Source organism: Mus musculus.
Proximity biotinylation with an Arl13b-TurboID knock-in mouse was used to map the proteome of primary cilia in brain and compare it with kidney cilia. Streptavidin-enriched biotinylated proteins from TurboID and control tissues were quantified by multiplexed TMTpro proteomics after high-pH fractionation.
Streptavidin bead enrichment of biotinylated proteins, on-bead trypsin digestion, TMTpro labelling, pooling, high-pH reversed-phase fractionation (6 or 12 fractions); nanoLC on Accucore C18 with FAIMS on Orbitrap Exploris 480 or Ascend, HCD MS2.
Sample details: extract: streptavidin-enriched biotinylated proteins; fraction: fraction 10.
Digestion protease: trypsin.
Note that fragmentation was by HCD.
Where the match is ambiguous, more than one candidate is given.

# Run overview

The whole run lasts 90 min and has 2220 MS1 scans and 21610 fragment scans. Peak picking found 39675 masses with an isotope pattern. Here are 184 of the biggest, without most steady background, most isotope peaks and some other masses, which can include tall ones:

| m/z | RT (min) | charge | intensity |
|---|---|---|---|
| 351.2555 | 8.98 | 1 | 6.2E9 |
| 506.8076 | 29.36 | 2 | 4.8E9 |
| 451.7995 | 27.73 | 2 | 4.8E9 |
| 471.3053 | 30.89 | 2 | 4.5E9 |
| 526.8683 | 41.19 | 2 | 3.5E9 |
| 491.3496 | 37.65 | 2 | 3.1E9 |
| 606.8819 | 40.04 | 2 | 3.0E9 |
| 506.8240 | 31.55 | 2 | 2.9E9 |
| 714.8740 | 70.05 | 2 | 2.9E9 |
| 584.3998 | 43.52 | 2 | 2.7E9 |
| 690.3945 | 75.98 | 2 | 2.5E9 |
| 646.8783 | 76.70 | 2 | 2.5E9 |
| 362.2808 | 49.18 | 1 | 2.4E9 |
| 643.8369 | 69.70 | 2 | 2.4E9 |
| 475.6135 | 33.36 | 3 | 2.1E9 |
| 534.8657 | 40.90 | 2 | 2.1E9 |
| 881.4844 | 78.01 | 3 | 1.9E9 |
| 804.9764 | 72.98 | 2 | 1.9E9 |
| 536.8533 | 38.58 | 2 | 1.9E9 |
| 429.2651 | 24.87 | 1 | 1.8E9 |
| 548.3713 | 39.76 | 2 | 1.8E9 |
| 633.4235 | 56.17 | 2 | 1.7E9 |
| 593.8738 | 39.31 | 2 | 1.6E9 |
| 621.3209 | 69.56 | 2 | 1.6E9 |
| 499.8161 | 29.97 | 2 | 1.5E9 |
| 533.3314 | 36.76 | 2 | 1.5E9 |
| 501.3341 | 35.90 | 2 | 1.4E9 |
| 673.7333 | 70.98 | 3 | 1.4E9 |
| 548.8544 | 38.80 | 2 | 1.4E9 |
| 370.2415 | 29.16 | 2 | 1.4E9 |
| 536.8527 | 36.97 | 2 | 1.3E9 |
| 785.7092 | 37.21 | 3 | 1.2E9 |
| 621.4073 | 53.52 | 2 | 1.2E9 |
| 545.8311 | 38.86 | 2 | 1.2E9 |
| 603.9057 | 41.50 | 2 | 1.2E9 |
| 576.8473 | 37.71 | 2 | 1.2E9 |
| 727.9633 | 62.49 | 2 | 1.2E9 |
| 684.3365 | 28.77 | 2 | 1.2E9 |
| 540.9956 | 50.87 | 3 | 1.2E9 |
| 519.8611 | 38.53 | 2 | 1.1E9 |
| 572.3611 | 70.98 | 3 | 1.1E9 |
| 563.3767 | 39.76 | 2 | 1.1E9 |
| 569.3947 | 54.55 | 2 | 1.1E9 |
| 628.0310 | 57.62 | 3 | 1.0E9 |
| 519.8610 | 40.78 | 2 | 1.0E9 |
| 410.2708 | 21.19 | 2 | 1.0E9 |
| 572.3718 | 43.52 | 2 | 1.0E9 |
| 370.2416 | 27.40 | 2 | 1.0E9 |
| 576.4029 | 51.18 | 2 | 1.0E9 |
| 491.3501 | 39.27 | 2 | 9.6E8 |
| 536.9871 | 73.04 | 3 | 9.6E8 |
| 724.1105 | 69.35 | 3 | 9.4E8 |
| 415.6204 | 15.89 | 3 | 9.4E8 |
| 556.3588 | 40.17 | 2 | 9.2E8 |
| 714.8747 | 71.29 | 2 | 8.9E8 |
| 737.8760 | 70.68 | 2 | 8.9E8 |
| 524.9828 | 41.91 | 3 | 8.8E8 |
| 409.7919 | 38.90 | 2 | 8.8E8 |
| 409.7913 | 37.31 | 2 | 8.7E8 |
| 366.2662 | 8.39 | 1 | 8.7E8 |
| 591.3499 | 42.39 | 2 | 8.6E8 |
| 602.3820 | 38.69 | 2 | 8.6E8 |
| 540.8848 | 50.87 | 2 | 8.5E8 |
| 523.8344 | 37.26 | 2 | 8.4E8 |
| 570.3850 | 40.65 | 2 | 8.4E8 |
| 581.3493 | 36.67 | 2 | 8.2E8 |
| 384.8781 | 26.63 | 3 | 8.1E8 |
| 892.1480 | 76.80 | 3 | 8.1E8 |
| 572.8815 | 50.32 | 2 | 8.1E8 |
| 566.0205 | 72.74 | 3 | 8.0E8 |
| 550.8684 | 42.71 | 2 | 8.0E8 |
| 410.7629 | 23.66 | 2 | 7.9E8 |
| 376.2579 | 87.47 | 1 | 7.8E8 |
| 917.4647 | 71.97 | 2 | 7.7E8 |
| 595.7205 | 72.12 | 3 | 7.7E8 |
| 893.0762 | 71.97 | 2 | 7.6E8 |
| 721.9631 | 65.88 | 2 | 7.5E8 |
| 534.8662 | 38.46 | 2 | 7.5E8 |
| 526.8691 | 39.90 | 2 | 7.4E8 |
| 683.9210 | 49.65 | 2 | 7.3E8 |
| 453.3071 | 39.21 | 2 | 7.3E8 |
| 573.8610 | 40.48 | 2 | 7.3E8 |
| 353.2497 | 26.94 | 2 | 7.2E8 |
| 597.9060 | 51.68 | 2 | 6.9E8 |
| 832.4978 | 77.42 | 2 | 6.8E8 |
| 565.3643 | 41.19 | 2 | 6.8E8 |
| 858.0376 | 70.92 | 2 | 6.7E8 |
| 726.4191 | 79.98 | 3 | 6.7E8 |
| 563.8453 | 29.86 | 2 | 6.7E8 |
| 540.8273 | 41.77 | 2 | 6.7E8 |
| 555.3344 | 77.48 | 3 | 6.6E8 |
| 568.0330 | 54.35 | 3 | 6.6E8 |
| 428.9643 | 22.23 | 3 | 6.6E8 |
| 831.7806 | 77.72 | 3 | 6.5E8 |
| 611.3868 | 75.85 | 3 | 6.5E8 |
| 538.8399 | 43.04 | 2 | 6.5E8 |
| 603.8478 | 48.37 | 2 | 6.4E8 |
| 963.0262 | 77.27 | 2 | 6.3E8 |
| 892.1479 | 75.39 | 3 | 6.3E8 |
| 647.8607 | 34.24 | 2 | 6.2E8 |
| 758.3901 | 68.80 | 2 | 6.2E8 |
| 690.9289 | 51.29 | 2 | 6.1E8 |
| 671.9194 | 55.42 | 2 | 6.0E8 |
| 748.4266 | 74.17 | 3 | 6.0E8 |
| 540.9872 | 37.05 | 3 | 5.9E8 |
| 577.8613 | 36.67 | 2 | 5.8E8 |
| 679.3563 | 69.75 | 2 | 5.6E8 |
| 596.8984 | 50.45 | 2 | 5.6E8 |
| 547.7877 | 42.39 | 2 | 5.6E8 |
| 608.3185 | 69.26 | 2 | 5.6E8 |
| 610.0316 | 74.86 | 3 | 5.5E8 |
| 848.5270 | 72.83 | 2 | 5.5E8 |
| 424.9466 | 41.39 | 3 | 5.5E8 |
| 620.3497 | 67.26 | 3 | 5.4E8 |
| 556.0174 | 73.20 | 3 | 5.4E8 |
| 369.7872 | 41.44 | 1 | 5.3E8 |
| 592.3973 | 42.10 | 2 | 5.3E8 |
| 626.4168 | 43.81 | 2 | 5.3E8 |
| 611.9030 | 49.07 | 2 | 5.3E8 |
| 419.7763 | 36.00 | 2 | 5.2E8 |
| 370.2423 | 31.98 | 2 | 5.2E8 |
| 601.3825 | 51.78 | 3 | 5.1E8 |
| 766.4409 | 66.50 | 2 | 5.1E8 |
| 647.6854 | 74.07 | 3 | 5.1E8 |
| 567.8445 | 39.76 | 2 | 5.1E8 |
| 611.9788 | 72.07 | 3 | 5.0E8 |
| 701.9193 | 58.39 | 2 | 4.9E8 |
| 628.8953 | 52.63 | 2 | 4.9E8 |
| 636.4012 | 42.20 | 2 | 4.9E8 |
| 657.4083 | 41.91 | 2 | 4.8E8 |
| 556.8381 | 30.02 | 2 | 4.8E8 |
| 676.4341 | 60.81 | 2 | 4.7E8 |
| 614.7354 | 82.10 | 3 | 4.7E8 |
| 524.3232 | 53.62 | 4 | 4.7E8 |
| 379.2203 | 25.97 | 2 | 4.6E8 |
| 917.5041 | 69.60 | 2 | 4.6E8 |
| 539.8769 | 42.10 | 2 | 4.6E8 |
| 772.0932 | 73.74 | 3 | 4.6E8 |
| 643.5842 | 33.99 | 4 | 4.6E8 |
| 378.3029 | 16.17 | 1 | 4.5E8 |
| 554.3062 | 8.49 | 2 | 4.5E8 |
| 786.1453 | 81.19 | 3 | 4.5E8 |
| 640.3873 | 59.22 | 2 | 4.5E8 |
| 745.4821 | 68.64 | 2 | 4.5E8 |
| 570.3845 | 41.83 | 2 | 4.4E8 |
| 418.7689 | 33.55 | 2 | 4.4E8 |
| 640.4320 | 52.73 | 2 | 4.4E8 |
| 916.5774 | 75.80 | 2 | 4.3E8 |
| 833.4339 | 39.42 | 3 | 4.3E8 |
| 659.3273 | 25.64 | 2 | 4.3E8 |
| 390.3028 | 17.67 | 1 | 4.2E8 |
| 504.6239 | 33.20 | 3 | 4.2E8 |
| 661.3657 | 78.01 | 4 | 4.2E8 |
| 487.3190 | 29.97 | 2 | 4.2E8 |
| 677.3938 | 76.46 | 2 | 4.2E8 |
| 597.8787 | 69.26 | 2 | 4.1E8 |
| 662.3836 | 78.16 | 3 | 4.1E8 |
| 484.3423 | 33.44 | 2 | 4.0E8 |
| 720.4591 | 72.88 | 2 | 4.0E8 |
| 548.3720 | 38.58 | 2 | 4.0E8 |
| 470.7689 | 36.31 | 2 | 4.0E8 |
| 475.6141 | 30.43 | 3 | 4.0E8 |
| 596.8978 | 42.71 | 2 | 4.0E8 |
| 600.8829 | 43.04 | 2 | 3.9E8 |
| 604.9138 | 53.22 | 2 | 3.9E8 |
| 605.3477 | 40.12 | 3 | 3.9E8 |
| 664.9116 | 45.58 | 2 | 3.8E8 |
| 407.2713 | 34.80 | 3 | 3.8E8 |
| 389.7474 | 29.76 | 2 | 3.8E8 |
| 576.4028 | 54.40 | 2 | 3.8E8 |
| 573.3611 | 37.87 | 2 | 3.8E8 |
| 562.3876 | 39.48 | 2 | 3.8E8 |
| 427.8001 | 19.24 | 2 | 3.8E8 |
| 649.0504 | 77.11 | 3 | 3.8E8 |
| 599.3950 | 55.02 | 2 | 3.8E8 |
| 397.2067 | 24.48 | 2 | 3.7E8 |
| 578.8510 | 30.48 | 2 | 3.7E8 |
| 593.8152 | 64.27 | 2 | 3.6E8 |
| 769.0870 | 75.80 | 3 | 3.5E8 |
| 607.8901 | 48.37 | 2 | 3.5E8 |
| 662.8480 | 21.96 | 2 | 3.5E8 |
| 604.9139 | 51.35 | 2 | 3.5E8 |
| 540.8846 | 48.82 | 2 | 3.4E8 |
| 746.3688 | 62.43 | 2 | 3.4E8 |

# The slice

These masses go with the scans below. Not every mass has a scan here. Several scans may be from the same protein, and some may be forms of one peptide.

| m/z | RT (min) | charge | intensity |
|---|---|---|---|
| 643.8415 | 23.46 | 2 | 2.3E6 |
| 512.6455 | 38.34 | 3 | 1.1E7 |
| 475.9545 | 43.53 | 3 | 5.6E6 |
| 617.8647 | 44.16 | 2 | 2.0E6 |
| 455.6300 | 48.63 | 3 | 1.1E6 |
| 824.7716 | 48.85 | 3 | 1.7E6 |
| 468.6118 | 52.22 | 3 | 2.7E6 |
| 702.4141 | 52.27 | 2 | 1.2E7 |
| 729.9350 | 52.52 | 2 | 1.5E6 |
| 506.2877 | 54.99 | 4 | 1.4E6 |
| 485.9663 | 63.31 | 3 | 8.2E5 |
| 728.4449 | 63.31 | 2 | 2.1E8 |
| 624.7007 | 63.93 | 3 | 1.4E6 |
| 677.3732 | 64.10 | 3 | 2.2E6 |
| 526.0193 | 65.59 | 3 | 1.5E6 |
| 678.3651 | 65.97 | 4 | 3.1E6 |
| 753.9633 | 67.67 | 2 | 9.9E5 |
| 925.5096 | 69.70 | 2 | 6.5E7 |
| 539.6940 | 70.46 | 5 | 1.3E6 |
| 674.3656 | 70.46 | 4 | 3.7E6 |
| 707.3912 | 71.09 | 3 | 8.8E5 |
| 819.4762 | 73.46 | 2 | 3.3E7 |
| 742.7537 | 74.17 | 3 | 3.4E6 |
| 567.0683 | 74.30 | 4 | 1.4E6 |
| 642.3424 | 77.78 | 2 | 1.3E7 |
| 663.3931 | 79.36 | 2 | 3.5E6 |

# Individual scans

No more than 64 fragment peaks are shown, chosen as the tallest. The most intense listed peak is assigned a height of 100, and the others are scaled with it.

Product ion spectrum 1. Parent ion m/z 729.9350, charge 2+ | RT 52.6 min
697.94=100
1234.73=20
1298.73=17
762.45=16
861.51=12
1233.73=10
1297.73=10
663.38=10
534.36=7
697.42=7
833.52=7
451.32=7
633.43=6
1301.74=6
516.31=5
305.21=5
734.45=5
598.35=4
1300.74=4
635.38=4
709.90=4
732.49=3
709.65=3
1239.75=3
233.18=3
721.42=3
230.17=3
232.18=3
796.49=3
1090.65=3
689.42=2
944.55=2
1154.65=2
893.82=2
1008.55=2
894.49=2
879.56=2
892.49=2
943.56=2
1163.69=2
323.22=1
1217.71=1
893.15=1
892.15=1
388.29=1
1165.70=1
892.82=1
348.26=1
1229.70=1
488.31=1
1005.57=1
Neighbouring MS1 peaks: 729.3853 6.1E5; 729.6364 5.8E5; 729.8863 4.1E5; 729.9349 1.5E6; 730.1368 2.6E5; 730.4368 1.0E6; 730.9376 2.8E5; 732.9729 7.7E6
Ion assignments: 451.32 (y1); 598.35 (y2); 697.42 (y3); 796.49 (y4); 943.56 (y5); 516.31 (b2); 663.38 (b3); 762.45 (b4); 861.51 (b5); 1008.55 (b6); 534.36 (y2-CH4SO); 633.43 (y3-CH4SO); 732.49 (y4-CH4SO); 879.56 (y5-CH4SO); 944.55 (b6-CH4SO); 488.31 (a2); 635.38 (a3); 734.45 (a4); 833.52 (a5); 697.94 (precursor-CH4SO 2+); 721.42 (precursor-NH3 2+); 305.21 (cleaved tag)
Best match: [+304.2071]-PNFVVM[+15.9949]K[+304.2071]
How sure: 0.99
From: N-alpha-acetyltransferase 35, NatC auxiliary subunit (Naa35, Q6PHQ8)

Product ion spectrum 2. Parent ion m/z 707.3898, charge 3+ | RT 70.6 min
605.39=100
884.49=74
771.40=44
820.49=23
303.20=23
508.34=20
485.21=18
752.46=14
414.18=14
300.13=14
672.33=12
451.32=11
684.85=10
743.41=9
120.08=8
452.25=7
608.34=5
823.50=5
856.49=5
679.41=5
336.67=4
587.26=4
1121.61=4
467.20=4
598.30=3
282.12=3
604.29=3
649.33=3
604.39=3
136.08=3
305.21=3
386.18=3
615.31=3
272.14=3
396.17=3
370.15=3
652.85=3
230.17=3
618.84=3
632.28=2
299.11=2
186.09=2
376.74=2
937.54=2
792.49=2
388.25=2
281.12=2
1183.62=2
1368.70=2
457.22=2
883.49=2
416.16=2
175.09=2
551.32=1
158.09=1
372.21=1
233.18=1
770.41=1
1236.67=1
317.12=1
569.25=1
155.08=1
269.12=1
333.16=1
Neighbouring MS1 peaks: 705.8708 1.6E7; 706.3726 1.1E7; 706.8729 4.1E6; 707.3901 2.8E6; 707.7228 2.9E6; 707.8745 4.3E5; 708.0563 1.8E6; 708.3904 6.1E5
Ion assignments: 451.32 (y1); 508.34 (y2); 605.39 (y3); 303.20 (y3 2+); 752.46 (y4); 376.74 (y4 2+); 823.50 (y5); 937.54 (y6); 1236.67 (y8); 618.84 (y8 2+); 452.25 (b1); 615.31 (b2); 672.33 (b3); 771.40 (b4); 884.49 (b5); 1183.62 (b7); 1368.70 (b9); 551.32 (b2-CH4SO); 608.34 (b3-CH4SO); 820.49 (b5-CH4SO); 743.41 (a4); 856.49 (a5); 155.08 (internal PG); 158.09 (internal NA-CO); 186.09 (internal NA); 272.14 (internal PW[+15.9949]-CO); 300.13 (internal PW[+15.9949]); 317.12 (internal W[+15.9949]N); 333.16 (internal NAF); 414.18 (internal PW[+15.9949]N); 485.21 (internal PW[+15.9949]NA); 632.28 (internal PW[+15.9949]NAF); 120.08 (immonium F); 136.08 (immonium Y); 305.21 (cleaved tag)
Best match: [+304.2071]-M[+15.9949]YGVLPW[+15.9949]NAFPGK[+304.2071]
How sure: 0.45
Close rivals: [+304.2071]-M[+15.9949]YGVLP[+15.9949]WNAFPGK[+304.2071] (0.30)
Same sequence; the site is what is uncertain.
From: Myelin proteolipid protein (Plp1, P60202), if the peptide is right

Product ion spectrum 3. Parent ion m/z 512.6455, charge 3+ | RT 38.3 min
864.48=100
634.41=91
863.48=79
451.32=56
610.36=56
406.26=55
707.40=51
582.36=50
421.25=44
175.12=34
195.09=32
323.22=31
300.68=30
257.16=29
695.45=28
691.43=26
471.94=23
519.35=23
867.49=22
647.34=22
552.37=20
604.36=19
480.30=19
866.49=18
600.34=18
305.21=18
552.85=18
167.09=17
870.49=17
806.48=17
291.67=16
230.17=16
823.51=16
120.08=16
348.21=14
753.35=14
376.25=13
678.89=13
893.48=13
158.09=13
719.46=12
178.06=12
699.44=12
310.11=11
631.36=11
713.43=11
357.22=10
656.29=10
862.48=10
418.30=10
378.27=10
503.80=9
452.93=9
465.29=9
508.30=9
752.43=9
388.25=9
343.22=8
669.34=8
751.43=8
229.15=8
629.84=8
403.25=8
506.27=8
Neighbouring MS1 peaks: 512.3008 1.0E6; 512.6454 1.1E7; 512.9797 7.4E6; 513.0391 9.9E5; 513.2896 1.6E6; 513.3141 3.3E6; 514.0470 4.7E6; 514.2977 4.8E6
Ion assignments: 451.32 (y1); 582.36 (y2); 695.45 (y3); 823.51 (y4); 376.25 (b1); 257.16 (b2 2+); 600.34 (b3); 300.68 (b3 2+); 713.43 (b4); 357.22 (b4 2+); 421.25 (b5 2+); 806.48 (y4-NH3); 503.80 (y6-NH3 2+); 291.67 (b3-H2O 2+); 348.21 (b4-H2O 2+); 305.21 (cleaved tag)
Best match: [+304.2071]-AHSIQIMK[+304.2071]
How sure: 0.99
From: Large ribosomal subunit protein eL20 (Rpl18a, P62717)

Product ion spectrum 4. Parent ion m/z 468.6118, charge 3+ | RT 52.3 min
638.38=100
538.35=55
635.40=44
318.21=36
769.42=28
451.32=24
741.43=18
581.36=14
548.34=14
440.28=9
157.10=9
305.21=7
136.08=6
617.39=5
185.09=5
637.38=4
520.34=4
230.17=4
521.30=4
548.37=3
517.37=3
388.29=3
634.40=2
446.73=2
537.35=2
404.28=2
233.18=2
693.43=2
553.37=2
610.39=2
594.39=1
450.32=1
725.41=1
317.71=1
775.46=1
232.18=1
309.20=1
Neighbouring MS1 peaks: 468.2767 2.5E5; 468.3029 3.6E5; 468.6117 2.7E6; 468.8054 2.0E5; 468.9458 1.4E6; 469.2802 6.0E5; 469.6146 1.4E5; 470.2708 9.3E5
Ion assignments: 451.32 (y1); 538.35 (y2); 635.40 (y3); 318.21 (y3 2+); 581.36 (b2); 638.38 (b3); 769.42 (b4); 520.34 (y2-H2O); 617.39 (y3-H2O); 309.20 (y3-H2O 2+); 440.28 (a1); 553.37 (a2); 610.39 (a3); 741.43 (a4); 157.10 (internal PS-CO); 185.09 (internal PS); 136.08 (immonium Y); 305.21 (cleaved tag)
Best match: [+304.2071]-YLGMPSK[+304.2071]
How sure: 0.95
From: Inactive dipeptidyl peptidase 10 (Dpp10, Q6NXK7)

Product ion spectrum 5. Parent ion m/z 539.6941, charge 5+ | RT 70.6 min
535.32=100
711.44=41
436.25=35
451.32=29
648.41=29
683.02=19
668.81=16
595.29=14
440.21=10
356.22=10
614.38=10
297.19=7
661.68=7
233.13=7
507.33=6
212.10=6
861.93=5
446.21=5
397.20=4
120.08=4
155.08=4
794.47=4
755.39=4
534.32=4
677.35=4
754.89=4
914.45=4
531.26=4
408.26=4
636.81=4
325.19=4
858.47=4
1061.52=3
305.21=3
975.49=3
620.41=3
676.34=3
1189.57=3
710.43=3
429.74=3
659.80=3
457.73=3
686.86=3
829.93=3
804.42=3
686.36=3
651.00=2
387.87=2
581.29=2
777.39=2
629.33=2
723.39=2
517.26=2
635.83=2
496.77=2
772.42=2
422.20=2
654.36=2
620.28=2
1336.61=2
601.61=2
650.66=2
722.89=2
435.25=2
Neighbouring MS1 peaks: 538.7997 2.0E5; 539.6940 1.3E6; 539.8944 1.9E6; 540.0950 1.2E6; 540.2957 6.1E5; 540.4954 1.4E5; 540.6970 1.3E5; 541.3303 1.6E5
Ion assignments: 451.32 (y1); 614.38 (y2); 711.44 (y3); 356.22 (y3 2+); 858.47 (y4); 429.74 (y4 2+); 635.83 (y7 2+); 686.36 (y8 2+); 754.89 (y9 2+); 804.42 (y10 2+); 861.93 (y11 2+); 975.49 (y14 2+); 650.66 (y14 3+); 683.02 (y15 3+); 436.25 (b1); 535.32 (b2); 648.41 (b3); 794.47 (y4-CH4SO); 654.36 (y8-CH4SO 2+); 677.35 (y8-H2O 2+); 722.89 (y9-CH4SO 2+); 829.93 (y11-CH4SO 2+); 772.42 (b12-H2O 2+); 408.26 (a1); 507.33 (a2); 620.41 (a3); 155.08 (internal PG); 212.10 (internal PGG); 325.19 (internal IPGG); 440.21 (internal PGGID); 120.08 (immonium F); 305.21 (cleaved tag); 651.00 (y14 3+ isotope); 686.86 (y8 2+ isotope); 723.39 (y9-CH4SO 2+ isotope); 755.39 (y9 2+ isotope)
Best match: [+304.2071]-MVIPGGIDVHTHFQM[+15.9949]PYK[+304.2071]
How sure: 0.99
From: Dihydropyrimidinase-related protein 3 (Dpysl3, Q62188)

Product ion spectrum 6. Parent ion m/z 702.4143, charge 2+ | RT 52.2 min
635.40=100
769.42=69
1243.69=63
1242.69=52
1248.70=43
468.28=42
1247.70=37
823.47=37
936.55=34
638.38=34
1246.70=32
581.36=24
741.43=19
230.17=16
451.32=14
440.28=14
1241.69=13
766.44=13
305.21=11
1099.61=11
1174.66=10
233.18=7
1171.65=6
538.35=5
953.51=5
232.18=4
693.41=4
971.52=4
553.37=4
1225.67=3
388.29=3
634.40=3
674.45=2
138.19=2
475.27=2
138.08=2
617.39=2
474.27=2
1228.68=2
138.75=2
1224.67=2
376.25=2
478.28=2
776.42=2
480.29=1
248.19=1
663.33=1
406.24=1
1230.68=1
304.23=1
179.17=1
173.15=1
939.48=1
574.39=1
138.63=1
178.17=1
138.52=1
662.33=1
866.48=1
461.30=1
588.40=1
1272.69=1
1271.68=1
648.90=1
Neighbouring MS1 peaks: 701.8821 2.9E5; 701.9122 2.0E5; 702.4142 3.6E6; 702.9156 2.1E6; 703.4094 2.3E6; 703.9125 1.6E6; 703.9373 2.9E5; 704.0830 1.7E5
The same neutral mass as scan 4, at another charge and at about the same time. Shared peaks include scan 4's b2, b3, b4, y1, y2 and y3.
Ion assignments: 451.32 (y1); 538.35 (y2); 635.40 (y3); 766.44 (y4); 823.47 (y5); 936.55 (y6); 468.28 (b1); 581.36 (b2); 638.38 (b3); 769.42 (b4); 866.48 (b5); 953.51 (b6); 617.39 (y3-H2O); 440.28 (a1); 553.37 (a2); 741.43 (a4); 693.41 (precursor-H2O 2+); 305.21 (cleaved tag)
Best match: [+304.2071]-YLGMPSK[+304.2071]
How sure: 0.99
From: Inactive dipeptidyl peptidase 10 (Dpp10, Q6NXK7)

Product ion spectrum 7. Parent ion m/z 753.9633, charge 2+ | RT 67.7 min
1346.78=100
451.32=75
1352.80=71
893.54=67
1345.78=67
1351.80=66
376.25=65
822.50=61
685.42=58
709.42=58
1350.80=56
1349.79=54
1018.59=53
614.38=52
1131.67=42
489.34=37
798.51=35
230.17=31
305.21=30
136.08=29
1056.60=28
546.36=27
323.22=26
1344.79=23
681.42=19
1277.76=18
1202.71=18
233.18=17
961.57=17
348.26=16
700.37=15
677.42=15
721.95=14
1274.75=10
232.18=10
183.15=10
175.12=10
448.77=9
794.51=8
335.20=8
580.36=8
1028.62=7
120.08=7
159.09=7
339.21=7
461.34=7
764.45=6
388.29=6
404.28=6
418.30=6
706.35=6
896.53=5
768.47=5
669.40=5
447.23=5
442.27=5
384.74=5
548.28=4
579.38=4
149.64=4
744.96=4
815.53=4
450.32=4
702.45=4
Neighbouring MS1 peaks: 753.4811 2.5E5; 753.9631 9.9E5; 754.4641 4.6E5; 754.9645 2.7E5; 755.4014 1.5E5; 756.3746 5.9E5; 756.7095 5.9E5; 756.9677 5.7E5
Ion assignments: 451.32 (y1); 614.38 (y2); 685.42 (y3); 798.51 (y4); 961.57 (y5); 1018.59 (y6); 1131.67 (y7); 376.25 (b1); 489.34 (b2); 546.36 (b3); 709.42 (b4); 822.50 (b5); 893.54 (b6); 1056.60 (b7); 348.26 (a1); 461.34 (a2); 681.42 (a4); 794.51 (a5); 744.96 (precursor-H2O 2+); 136.08 (immonium Y); 305.21 (cleaved tag)
Best match: [+304.2071]-ALGYLAYK[+304.2071]
How sure: 0.99
From: CDGSH iron-sulfur domain-containing protein 1 (Cisd1, Q91WS0)

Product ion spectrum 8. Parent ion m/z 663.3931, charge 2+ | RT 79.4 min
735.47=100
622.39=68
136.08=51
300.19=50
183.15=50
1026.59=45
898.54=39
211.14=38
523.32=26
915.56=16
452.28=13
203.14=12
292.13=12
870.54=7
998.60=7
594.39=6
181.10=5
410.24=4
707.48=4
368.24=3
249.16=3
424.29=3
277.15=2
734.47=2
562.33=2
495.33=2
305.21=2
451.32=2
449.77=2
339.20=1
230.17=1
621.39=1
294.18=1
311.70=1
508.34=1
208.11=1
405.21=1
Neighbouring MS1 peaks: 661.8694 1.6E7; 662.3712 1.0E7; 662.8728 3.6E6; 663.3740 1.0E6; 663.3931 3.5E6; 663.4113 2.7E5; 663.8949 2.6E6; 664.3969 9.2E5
Ion assignments: 203.14 (y2); 300.19 (y3); 452.28 (b1); 523.32 (b2); 622.39 (b3); 735.47 (b4); 898.54 (b5); 1026.59 (b6); 410.24 (y4-H2O); 424.29 (a1); 495.33 (a2); 594.39 (a3); 707.48 (a4); 870.54 (a5); 998.60 (a6); 183.15 (internal PL-CO); 211.14 (internal PL); 249.16 (internal LY-CO); 277.15 (internal LY); 292.13 (internal YQ); 339.20 (internal QPL); 405.21 (internal LYQ); 136.08 (immonium Y); 305.21 (cleaved tag)
Best match: [+304.2071]-FAVLYQPLA
How sure: 0.99
From: Receptor-type tyrosine-protein phosphatase zeta (Ptprz1, B9EKR1)

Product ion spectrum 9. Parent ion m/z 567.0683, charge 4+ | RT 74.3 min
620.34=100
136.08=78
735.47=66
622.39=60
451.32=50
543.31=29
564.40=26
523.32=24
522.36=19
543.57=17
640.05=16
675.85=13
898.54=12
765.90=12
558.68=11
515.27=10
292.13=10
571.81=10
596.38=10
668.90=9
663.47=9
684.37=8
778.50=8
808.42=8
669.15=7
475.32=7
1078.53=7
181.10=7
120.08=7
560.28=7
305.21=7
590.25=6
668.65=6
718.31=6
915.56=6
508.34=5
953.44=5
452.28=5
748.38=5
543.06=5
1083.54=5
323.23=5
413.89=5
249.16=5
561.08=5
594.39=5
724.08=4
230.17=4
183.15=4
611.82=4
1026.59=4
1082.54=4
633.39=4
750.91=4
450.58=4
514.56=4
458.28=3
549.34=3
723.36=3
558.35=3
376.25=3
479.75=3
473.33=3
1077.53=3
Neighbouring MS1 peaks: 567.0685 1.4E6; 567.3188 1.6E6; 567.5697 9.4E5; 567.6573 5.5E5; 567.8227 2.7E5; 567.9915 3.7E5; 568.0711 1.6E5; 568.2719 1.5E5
Against scan 8, the neutral mass is about 939.47 Da heavier. The peaks in common include that scan's b1, b2, b3, b4, b5 and b6.
Ion assignments: 451.32 (y1); 522.36 (y2); 479.75 (y6 2+); 515.27 (y7 2+); 571.81 (y8 2+); 620.34 (y9 2+); 684.37 (y10 2+); 765.90 (y11 2+); 452.28 (b1); 523.32 (b2); 622.39 (b3); 735.47 (b4); 898.54 (b5); 1026.59 (b6); 633.39 (y3-NH3); 611.82 (y9-NH3 2+); 675.85 (y10-NH3 2+); 594.39 (a3); 292.13 (internal YQ); 590.25 (internal PLAGND[+21.9819]); 120.08 (immonium F); 136.08 (immonium Y); 305.21 (cleaved tag)
Best match: [+304.2071]-FAVLYQPLAGNDQAK[+304.2071], carrying a sodium ion in place of a proton (+21.982 Da) at an undetermined site
How sure: 0.90
From: Receptor-type tyrosine-protein phosphatase zeta (Ptprz1, B9EKR1)

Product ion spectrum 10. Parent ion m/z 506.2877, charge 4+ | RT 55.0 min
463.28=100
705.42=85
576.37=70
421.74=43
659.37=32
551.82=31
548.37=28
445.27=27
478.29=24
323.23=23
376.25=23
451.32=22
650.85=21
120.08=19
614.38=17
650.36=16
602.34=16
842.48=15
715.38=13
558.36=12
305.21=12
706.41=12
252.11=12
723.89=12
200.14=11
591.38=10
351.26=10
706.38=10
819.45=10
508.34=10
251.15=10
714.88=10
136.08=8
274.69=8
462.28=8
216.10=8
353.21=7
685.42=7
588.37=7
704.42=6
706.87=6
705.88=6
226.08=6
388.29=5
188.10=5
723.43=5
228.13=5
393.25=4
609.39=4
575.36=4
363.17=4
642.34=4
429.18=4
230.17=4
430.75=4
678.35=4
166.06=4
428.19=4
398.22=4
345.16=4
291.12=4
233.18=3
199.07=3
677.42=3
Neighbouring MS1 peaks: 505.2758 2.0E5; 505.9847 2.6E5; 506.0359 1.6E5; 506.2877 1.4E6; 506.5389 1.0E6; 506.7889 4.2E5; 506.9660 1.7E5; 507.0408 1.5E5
Ion assignments: nothing assigned
Best match: no confident match

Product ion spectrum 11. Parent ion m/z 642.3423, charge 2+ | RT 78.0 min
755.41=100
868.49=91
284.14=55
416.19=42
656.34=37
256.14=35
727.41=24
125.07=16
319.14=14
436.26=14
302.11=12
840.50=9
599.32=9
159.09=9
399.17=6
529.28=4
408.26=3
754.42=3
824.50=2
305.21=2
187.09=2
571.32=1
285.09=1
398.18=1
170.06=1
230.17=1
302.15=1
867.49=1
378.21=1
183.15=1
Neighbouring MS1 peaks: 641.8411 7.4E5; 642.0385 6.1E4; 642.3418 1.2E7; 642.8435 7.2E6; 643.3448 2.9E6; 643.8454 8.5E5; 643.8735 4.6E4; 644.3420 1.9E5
Ion assignments: 319.14 (y2); 416.19 (y3); 529.28 (y4); 436.26 (b1); 599.32 (b2); 656.34 (b3); 755.41 (b4); 868.49 (b5); 302.11 (y2-NH3); 398.18 (y3-H2O); 399.17 (y3-NH3); 408.26 (a1); 571.32 (a2); 727.41 (a4); 840.50 (a5); 256.14 (internal PW-CO); 284.14 (internal PW); 159.09 (immonium W); 305.21 (cleaved tag)
Best match: [+304.2071]-MYGVLPWN
How sure: 0.99
From: Myelin proteolipid protein (Plp1, P60202)

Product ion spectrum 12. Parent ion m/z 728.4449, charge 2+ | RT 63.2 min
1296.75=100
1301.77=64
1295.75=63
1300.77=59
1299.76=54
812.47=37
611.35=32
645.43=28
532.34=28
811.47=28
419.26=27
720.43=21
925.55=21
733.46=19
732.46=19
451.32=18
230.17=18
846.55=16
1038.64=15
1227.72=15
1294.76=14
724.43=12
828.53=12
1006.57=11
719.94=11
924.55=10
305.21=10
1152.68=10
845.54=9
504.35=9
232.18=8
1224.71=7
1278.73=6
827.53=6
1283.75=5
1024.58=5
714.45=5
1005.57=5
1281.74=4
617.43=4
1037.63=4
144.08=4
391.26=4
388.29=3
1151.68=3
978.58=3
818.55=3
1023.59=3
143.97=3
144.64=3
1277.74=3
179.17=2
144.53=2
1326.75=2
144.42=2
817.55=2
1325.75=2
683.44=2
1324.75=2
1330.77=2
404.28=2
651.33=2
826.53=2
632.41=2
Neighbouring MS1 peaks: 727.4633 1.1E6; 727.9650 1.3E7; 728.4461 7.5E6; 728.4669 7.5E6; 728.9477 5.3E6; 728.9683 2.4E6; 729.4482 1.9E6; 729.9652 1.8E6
Ion assignments: 451.32 (y1); 611.35 (y2); 724.43 (y3); 811.47 (y4); 924.55 (y5); 1037.63 (y6); 419.26 (b1); 532.34 (b2); 645.43 (b3); 732.46 (b4); 845.54 (b5); 1005.57 (b6); 714.45 (b4-H2O); 827.53 (b5-H2O); 391.26 (a1); 504.35 (a2); 617.43 (a3); 817.55 (a5); 305.21 (cleaved tag)
Best match: [+304.2071]-NLLSIC[+57.0215]K[+304.2071]
How sure: 0.99
From: Myelin proteolipid protein (Plp1, P60202) (or a close relative)

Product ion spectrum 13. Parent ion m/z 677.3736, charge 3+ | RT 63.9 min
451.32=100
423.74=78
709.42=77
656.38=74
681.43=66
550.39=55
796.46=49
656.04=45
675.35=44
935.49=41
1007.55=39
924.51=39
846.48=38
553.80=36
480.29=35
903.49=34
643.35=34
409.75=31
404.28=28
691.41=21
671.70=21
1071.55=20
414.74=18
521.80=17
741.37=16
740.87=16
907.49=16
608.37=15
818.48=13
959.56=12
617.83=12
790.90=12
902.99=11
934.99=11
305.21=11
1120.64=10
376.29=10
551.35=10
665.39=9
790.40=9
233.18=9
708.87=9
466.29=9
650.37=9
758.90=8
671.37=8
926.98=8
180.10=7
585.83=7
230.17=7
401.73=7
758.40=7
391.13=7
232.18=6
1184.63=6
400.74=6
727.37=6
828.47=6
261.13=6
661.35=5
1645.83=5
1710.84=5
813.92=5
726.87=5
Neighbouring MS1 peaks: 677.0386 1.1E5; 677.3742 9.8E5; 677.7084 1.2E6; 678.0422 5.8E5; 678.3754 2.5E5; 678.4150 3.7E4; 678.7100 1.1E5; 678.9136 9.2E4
Ion assignments: 451.32 (y1); 550.39 (y2); 681.43 (y3); 796.46 (y4); 924.51 (y5); 1071.55 (y6); 1184.63 (y7); 661.35 (y8 2+); 813.92 (y11 2+); 404.28 (b1); 551.35 (b2); 608.37 (b3); 709.42 (b4); 846.48 (b5); 423.74 (b5 2+); 959.56 (b6); 480.29 (b6 2+); 553.80 (b7 2+); 617.83 (b8 2+); 675.35 (b9 2+); 740.87 (b10 2+); 790.40 (b11 2+); 907.49 (y5-NH3); 1007.55 (y6-CH4SO); 1120.64 (y7-CH4SO); 691.41 (b4-H2O); 828.47 (b5-H2O); 414.74 (b5-H2O 2+); 376.29 (a1); 818.48 (a5); 656.04 (precursor-CH4SO 3+); 671.37 (precursor-H2O 3+); 671.70 (precursor-NH3 3+); 261.13 (internal LM[+15.9949]); 391.13 (internal M[+15.9949]QD); 305.21 (cleaved tag); 656.38 (precursor-CH4SO 3+ isotope); 741.37 (b10 2+ isotope); 790.90 (b11 2+ isotope)
Best match: [+304.2071]-VFGTHLM[+15.9949]QDMVK[+304.2071]
How sure: 0.99
From: N-alpha-acetyltransferase 35, NatC auxiliary subunit (Naa35, Q6PHQ8)

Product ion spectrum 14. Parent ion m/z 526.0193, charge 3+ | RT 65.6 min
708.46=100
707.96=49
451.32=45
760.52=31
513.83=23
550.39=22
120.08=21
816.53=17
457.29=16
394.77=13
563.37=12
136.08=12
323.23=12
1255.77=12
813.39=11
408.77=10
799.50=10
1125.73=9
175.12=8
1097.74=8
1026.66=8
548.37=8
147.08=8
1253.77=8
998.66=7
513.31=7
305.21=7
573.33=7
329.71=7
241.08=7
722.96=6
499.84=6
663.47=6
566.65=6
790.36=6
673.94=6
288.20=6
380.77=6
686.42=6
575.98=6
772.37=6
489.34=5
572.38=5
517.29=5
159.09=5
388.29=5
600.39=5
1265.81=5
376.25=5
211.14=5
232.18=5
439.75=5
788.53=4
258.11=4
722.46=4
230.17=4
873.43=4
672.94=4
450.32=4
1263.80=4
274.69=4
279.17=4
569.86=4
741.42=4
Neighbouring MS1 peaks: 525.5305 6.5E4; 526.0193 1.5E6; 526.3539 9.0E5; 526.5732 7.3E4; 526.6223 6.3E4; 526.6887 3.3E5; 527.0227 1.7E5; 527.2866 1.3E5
Ion assignments: 451.32 (y1); 550.39 (y2); 663.47 (y3); 760.52 (y4); 380.77 (y4 2+); 816.53 (b4); 408.77 (b4 2+); 457.29 (b5 2+); 1026.66 (b6); 513.83 (b6 2+); 1125.73 (b7); 563.37 (b7 2+); 573.33 (b2-NH3); 686.42 (b3-NH3); 799.50 (b4-NH3); 998.66 (a6); 1097.74 (a7); 788.53 (precursor 2+); 305.21 (cleaved tag)
Best match: [+304.2071]-REILPLVK[+304.2071]
How sure: 0.98
From: Serine/threonine-protein phosphatase 4 regulatory subunit 4 (Ppp4r4, Q8C0Y0)

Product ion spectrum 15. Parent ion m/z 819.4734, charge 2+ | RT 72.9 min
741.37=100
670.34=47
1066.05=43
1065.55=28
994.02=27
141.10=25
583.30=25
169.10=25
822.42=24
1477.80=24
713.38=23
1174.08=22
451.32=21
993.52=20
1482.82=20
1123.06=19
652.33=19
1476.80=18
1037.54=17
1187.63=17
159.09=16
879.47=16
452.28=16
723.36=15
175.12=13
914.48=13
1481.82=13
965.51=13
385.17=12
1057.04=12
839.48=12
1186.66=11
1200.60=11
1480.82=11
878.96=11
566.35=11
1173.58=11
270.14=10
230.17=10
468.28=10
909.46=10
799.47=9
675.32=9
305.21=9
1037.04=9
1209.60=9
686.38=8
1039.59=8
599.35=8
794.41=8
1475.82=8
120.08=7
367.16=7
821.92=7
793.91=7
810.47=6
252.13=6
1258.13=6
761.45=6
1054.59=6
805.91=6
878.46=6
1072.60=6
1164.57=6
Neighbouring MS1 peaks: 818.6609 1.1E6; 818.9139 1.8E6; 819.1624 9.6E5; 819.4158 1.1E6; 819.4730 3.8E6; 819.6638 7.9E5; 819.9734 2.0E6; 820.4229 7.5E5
Ion assignments: 451.32 (y1); 566.35 (y2); 839.48 (y5); 1039.59 (y7); 1186.66 (y8); 452.28 (b1); 599.35 (b2); 686.38 (b3); 799.47 (b4); 1072.60 (b7); 1187.63 (b8); 468.28 (y6-NH3 2+); 1054.59 (b7-H2O); 810.47 (precursor-H2O 2+); 120.08 (immonium F); 305.21 (cleaved tag)
Best match: [+304.2071]-FFSLSSVDK[+304.2071]
How sure: 0.99
From: WD repeat domain phosphoinositide-interacting protein 2 (Wipi2, Q80W47)

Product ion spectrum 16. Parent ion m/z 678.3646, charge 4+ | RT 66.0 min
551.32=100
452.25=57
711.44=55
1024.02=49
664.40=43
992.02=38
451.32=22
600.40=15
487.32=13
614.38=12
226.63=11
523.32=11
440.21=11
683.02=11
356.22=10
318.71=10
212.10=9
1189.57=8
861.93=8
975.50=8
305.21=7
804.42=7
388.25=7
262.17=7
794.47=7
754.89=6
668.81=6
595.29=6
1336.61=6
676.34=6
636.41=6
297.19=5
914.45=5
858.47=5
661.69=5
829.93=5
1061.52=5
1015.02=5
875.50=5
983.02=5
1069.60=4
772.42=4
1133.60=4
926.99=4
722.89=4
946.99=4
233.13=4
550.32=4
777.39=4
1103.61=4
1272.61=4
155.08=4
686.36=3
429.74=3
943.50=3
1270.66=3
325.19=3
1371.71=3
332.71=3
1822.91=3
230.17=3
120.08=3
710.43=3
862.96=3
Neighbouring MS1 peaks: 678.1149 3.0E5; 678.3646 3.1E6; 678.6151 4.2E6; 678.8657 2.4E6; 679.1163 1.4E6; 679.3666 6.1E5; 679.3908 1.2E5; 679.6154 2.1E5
Against scan 5, this peptide measures about 16.00 Da heavier. Shared peaks include scan 5's y4, y4 2+, y8 2+, y9 2+, y10 2+, y11 2+, y14 2+ and y15 3+. Moved by the same mass: scan 5's b1 to 452.25, b2 to 551.32, b3 to 664.40.
Ion assignments: 451.32 (y1); 614.38 (y2); 711.44 (y3); 356.22 (y3 2+); 858.47 (y4); 429.74 (y4 2+); 1133.60 (y6); 1270.66 (y7); 1371.71 (y8); 686.36 (y8 2+); 754.89 (y9 2+); 804.42 (y10 2+); 861.93 (y11 2+); 946.99 (y13 2+); 975.50 (y14 2+); 1024.02 (y15 2+); 683.02 (y15 3+); 452.25 (b1); 551.32 (b2); 664.40 (b3); 875.50 (b6); 1103.61 (b8); 862.96 (b13 2+); 926.99 (b14 2+); 794.47 (y4-CH4SO); 1069.60 (y6-CH4SO); 722.89 (y9-CH4SO 2+); 772.42 (y10-CH4SO 2+); 829.93 (y11-CH4SO 2+); 943.50 (y14-CH4SO 2+); 992.02 (y15-CH4SO 2+); 1015.02 (y15-H2O 2+); 487.32 (b2-CH4SO); 600.40 (b3-CH4SO); 523.32 (a2); 636.41 (a3); 155.08 (internal PG); 212.10 (internal PGG); 325.19 (internal IPGG); 440.21 (internal PGGID); 120.08 (immonium F); 305.21 (cleaved tag)
Best match: [+304.2071]-M[+15.9949]VIPGGIDVHTHFQM[+15.9949]PYK[+304.2071]
How sure: 0.99
From: Dihydropyrimidinase-related protein 3 (Dpysl3, Q62188)

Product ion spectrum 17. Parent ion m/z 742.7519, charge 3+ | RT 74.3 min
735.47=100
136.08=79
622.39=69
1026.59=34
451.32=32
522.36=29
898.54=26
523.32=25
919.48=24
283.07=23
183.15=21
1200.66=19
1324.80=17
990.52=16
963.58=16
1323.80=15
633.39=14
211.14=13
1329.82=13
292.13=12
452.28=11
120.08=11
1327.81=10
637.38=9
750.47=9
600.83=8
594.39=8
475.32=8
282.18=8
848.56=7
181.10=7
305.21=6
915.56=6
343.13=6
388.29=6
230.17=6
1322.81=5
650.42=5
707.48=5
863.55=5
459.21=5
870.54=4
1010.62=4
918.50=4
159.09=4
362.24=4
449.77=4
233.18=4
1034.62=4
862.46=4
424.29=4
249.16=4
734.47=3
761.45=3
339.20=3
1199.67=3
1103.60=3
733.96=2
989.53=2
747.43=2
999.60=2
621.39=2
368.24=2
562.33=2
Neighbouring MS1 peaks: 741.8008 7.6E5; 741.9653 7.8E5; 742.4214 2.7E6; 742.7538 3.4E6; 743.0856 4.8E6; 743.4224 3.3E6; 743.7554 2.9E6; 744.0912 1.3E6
Against scan 9, the neutral mass is about 39.01 Da lighter. Shared peaks include that scan's b1, b2, b3, b4, b5, b6, y1 and y2. Moved by the same mass, divided by the ion's charge: that scan's y9 2+ to 600.83.
Ion assignments: 451.32 (y1); 522.36 (y2); 650.42 (y3); 862.46 (y5); 919.48 (y6); 990.52 (y7); 1103.60 (y8); 1200.66 (y9); 600.83 (y9 2+); 452.28 (b1); 523.32 (b2); 622.39 (b3); 735.47 (b4); 898.54 (b5); 1026.59 (b6); 633.39 (y3-NH3); 747.43 (y4-H2O); 424.29 (a1); 594.39 (a3); 707.48 (a4); 870.54 (a5); 183.15 (internal PL-CO); 211.14 (internal PL); 282.18 (internal PLA); 292.13 (internal YQ); 339.20 (internal QPL); 120.08 (immonium F); 136.08 (immonium Y); 305.21 (cleaved tag)
Best match: [+304.2071]-FAVLYQPLAGN[-17.0265]DQAK[+304.2071]
How sure: 0.75
From: Receptor-type tyrosine-protein phosphatase zeta (Ptprz1, B9EKR1), if the peptide is right

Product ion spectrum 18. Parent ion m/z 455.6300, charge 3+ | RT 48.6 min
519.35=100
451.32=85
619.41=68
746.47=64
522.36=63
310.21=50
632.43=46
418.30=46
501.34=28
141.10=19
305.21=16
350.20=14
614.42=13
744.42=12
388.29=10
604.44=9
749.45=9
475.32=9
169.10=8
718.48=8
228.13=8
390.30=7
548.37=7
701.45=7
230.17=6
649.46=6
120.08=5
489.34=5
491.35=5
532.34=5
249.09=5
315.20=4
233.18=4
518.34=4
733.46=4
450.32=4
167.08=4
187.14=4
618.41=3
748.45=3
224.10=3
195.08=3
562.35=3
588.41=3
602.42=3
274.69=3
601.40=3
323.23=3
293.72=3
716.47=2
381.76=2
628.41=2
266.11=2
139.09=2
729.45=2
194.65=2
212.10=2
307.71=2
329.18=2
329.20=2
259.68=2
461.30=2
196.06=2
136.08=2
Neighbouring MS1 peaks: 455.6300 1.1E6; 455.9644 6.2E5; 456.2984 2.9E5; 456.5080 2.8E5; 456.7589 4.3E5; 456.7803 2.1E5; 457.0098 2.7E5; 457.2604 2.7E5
Ion assignments: 451.32 (y1); 522.36 (y2); 619.41 (y3); 310.21 (y3 2+); 733.46 (y4); 418.30 (b1); 519.35 (b2); 632.43 (b3); 746.47 (b4); 601.40 (y3-H2O); 501.34 (b2-H2O); 614.42 (b3-H2O); 729.45 (b4-NH3); 390.30 (a1); 491.35 (a2); 604.44 (a3); 718.48 (a4); 141.10 (internal PA-CO); 169.10 (internal PA); 212.10 (internal NP); 228.13 (internal IN); 329.18 (internal TIN); 305.21 (cleaved tag)
Best match: [+304.2071]-LTINPAK[+304.2071]
How sure: 0.99
From: Calcium/calmodulin-dependent protein kinase type II subunit beta (Camk2b, P28652) (or a close relative)

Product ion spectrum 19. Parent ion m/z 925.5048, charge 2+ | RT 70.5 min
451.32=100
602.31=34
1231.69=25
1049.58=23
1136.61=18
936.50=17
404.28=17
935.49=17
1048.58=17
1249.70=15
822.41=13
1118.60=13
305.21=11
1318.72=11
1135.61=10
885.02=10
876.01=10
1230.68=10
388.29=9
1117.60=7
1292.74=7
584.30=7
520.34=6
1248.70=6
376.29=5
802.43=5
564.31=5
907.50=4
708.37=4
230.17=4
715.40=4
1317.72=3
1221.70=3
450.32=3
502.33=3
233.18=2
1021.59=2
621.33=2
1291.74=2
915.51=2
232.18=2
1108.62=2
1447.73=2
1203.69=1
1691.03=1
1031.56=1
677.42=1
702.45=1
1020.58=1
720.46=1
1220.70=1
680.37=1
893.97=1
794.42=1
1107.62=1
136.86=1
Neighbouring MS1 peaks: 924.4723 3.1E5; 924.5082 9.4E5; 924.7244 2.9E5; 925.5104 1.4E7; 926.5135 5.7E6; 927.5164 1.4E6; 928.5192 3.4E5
Ion assignments: 451.32 (y1); 602.31 (y2); 715.40 (y3); 802.43 (y4); 915.51 (y5); 404.28 (b1); 564.31 (b2); 621.33 (b3); 708.37 (b4); 822.41 (b5); 935.49 (b6); 1048.58 (b7); 1135.61 (b8); 1248.70 (b9); 584.30 (y2-H2O); 1117.60 (b8-H2O); 1230.68 (b9-H2O); 376.29 (a1); 680.37 (a4); 794.42 (a5); 907.50 (a6); 1020.58 (a7); 1107.62 (a8); 1220.70 (a9); 305.21 (cleaved tag); 936.50 (b6 isotope)
Best match: [+304.2071]-VC[+57.0215]GSNLLSIC[+47.9847]K[+304.2071]
How sure: 0.90
From: Myelin proteolipid protein (Plp1, P60202)

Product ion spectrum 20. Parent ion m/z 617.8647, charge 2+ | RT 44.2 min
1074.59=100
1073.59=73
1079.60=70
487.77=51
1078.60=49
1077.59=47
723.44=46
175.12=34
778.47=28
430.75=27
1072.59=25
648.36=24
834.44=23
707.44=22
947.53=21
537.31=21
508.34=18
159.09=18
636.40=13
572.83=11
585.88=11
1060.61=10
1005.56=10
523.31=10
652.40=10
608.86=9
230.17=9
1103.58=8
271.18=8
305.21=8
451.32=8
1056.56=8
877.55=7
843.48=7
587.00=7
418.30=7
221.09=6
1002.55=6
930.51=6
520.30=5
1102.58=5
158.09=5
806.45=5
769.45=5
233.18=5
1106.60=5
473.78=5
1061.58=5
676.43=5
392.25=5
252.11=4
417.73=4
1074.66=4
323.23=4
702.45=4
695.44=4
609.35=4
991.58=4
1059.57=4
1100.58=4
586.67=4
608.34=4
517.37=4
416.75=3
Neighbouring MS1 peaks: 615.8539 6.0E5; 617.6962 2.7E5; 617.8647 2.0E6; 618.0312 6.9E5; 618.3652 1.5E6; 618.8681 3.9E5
Ion assignments: 175.12 (y1); 843.48 (y6); 392.25 (b1); 520.30 (b2); 648.36 (b3); 834.44 (b4); 947.53 (b5); 1060.61 (b6); 158.09 (y1-NH3); 271.18 (y2-NH3); 806.45 (a4); 608.86 (precursor-H2O 2+); 609.35 (precursor-NH3 2+); 159.09 (immonium W); 305.21 (cleaved tag)
Best match: [+304.2071]-SQQWLLR
How sure: 0.98
From: Polypeptide N-acetylgalactosaminyltransferase 1 (Galnt1, O08912) (or a close relative)

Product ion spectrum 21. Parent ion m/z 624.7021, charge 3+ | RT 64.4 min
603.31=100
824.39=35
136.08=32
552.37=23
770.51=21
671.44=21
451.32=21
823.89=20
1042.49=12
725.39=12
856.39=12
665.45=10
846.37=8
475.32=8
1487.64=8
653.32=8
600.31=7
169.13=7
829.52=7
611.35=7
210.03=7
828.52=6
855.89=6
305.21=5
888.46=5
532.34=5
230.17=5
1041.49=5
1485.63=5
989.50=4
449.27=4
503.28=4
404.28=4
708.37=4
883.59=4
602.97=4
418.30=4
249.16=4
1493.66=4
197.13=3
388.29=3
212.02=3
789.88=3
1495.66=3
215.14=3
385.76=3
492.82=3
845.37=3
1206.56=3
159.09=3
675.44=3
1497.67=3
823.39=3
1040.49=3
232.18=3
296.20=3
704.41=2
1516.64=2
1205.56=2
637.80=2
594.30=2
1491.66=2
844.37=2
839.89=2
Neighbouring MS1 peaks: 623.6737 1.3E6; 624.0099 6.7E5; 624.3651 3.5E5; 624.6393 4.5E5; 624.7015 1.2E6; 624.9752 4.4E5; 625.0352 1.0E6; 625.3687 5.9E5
Ion assignments: 451.32 (y1); 611.35 (y2); 725.39 (y3); 888.46 (y4); 989.50 (y5); 404.28 (b1); 475.32 (b2); 671.44 (b4); 770.51 (b5); 883.59 (b6); 708.37 (y3-NH3); 296.20 (internal PVV); 136.08 (immonium Y); 305.21 (cleaved tag)
Best match: [+304.2071]-VAPVVITYNC[+57.0215]K[+304.2071]
How sure: 0.99
From: Paladin (Pald1, P70261)

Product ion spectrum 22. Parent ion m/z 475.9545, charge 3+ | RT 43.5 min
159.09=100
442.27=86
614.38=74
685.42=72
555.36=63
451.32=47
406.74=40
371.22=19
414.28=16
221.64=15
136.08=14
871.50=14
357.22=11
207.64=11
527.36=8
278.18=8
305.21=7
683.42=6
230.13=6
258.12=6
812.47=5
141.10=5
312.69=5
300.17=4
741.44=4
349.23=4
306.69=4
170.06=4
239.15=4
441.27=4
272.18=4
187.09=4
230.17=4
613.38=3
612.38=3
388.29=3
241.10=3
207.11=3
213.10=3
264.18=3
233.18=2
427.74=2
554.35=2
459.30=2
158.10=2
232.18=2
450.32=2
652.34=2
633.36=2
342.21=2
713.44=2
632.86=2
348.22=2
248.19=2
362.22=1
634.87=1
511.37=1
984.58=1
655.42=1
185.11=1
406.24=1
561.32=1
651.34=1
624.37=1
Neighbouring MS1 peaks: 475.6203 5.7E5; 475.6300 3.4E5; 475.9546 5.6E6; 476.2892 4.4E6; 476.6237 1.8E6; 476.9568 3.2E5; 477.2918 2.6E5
Ion assignments: 451.32 (y1); 871.50 (y5); 984.58 (y6); 442.27 (b1); 221.64 (b1 2+); 555.36 (b2); 278.18 (b2 2+); 612.38 (b3); 306.69 (b3 2+); 427.74 (y5-NH3 2+); 414.28 (a1); 527.36 (a2); 305.21 (cleaved tag)
Best match: [+304.2071]-HLGEPHK[+304.2071]
How sure: 0.90
From: Insulin-induced gene 2 protein (Insig2, Q91WG1) (or a close relative)

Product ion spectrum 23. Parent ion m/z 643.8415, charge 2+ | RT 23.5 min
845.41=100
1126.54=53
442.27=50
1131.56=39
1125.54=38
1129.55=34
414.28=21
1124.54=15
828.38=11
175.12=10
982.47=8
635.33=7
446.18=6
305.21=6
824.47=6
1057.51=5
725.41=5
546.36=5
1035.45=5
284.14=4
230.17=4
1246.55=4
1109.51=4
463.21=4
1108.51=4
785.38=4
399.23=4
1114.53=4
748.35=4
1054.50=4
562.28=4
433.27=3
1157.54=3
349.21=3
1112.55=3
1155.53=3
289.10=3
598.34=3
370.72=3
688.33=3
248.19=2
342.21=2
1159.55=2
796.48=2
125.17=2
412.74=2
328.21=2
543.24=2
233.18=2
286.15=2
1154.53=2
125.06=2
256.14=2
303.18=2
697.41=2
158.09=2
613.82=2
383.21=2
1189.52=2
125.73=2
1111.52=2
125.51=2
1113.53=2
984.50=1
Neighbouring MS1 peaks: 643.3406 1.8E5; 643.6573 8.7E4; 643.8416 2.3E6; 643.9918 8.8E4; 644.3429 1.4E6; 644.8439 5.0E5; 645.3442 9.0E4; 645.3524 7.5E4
Ion assignments: 175.12 (y1); 303.18 (y2); 463.21 (y3); 562.28 (y4); 748.35 (y5); 845.41 (y6); 442.27 (b1); 725.41 (b3); 824.47 (b4); 412.74 (b4 2+); 984.50 (b5); 158.09 (y1-NH3); 286.15 (y2-NH3); 446.18 (y3-NH3); 828.38 (y6-NH3); 414.28 (a1); 697.41 (a3); 796.48 (a4); 635.33 (precursor-NH3 2+); 256.14 (internal PW-CO); 284.14 (internal PW); 289.10 (internal C[+57.0215]Q); 383.21 (internal PWV); 543.24 (internal PWVC[+57.0215]); 305.21 (cleaved tag)
Best match: [+304.2071]-HPWVC[+57.0215]QR
How sure: 0.99
From: Calcium/calmodulin-dependent protein kinase type II subunit beta (Camk2b, P28652) (or a close relative)

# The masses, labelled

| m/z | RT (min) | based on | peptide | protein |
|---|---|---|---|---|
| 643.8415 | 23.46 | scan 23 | [+304.2071]-HPWVC[+57.0215]QR | Camk2b (or a close relative) |
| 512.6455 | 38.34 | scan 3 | [+304.2071]-AHSIQIMK[+304.2071] | Rpl18a |
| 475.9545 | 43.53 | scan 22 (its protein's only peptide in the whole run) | [+304.2071]-HLGEPHK[+304.2071] | Insig2 (or a close relative) (rests on one peptide) |
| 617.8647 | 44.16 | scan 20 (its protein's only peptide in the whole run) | [+304.2071]-SQQWLLR | Galnt1 (or a close relative) (rests on one peptide) |
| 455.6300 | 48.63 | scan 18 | [+304.2071]-LTINPAK[+304.2071] | Camk2b (or a close relative) |
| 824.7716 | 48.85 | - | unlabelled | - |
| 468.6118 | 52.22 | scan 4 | [+304.2071]-YLGMPSK[+304.2071] | Dpp10 |
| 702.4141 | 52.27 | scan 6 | [+304.2071]-YLGMPSK[+304.2071] | Dpp10 |
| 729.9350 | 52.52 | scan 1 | [+304.2071]-PNFVVM[+15.9949]K[+304.2071] | Naa35 |
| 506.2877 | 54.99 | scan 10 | unlabelled | - |
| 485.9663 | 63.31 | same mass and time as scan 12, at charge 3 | [+304.2071]-NLLSIC[+57.0215]K[+304.2071] | Plp1 (or a close relative) |
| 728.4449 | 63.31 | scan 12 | [+304.2071]-NLLSIC[+57.0215]K[+304.2071] | Plp1 (or a close relative) |
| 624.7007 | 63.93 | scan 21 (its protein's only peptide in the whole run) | [+304.2071]-VAPVVITYNC[+57.0215]K[+304.2071] | Pald1 (rests on one peptide) |
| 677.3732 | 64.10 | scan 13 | [+304.2071]-VFGTHLM[+15.9949]QDMVK[+304.2071] | Naa35 |
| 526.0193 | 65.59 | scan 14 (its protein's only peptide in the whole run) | [+304.2071]-REILPLVK[+304.2071] | Ppp4r4 (rests on one peptide) |
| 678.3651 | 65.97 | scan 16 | [+304.2071]-M[+15.9949]VIPGGIDVHTHFQM[+15.9949]PYK[+304.2071] | Dpysl3 |
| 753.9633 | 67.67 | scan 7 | [+304.2071]-ALGYLAYK[+304.2071] | Cisd1 |
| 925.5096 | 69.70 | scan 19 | [+304.2071]-VC[+57.0215]GSNLLSIC[+47.9847]K[+304.2071] | Plp1 |
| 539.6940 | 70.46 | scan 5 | [+304.2071]-MVIPGGIDVHTHFQM[+15.9949]PYK[+304.2071] | Dpysl3 |
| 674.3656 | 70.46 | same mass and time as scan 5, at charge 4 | [+304.2071]-MVIPGGIDVHTHFQM[+15.9949]PYK[+304.2071] | Dpysl3 |
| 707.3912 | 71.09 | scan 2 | [+304.2071]-M[+15.9949]YGVLPW[+15.9949]NAFPGK[+304.2071] (only a guess) | Plp1, if the peptide is right |
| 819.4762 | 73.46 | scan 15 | [+304.2071]-FFSLSSVDK[+304.2071] | Wipi2 |
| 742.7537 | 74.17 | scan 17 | [+304.2071]-FAVLYQPLAGN[-17.0265]DQAK[+304.2071] (uncertain) | Ptprz1, if the peptide is right |
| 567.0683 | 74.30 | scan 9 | [+304.2071]-FAVLYQPLAGNDQAK[+304.2071] with a sodium ion in place of a proton (+21.982 Da); the site is not settled | Ptprz1 |
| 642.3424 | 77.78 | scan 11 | [+304.2071]-MYGVLPWN | Plp1 |
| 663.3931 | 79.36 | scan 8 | [+304.2071]-FAVLYQPLA | Ptprz1 |

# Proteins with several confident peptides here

- Scans 1 and 13: 2 peptides of N-alpha-acetyltransferase 35, NatC auxiliary subunit (Naa35, Q6PHQ8). These scans cover residues 382-393 and 689-695 of its 725 residues.
- Scans 8 and 9: 2 peptides of Receptor-type tyrosine-protein phosphatase zeta (Ptprz1, B9EKR1). These scans cover residues 346-360 of its 2312 residues. Scan 17 may belong here too.
- Scans 11, 12 and 19: 3 peptides of Myelin proteolipid protein (Plp1, P60202). These scans cover residues 206-213 and 219-229 of its 277 residues. 1 of the peptides could also come from a close relative. Scan 2 may belong here too.
- Scans 18 and 23: 2 peptides of Calcium/calmodulin-dependent protein kinase type II subunit beta (Camk2b, P28652). These scans cover residues 253-259 and 269-275 of its 542 residues. Each could also come from a close relative.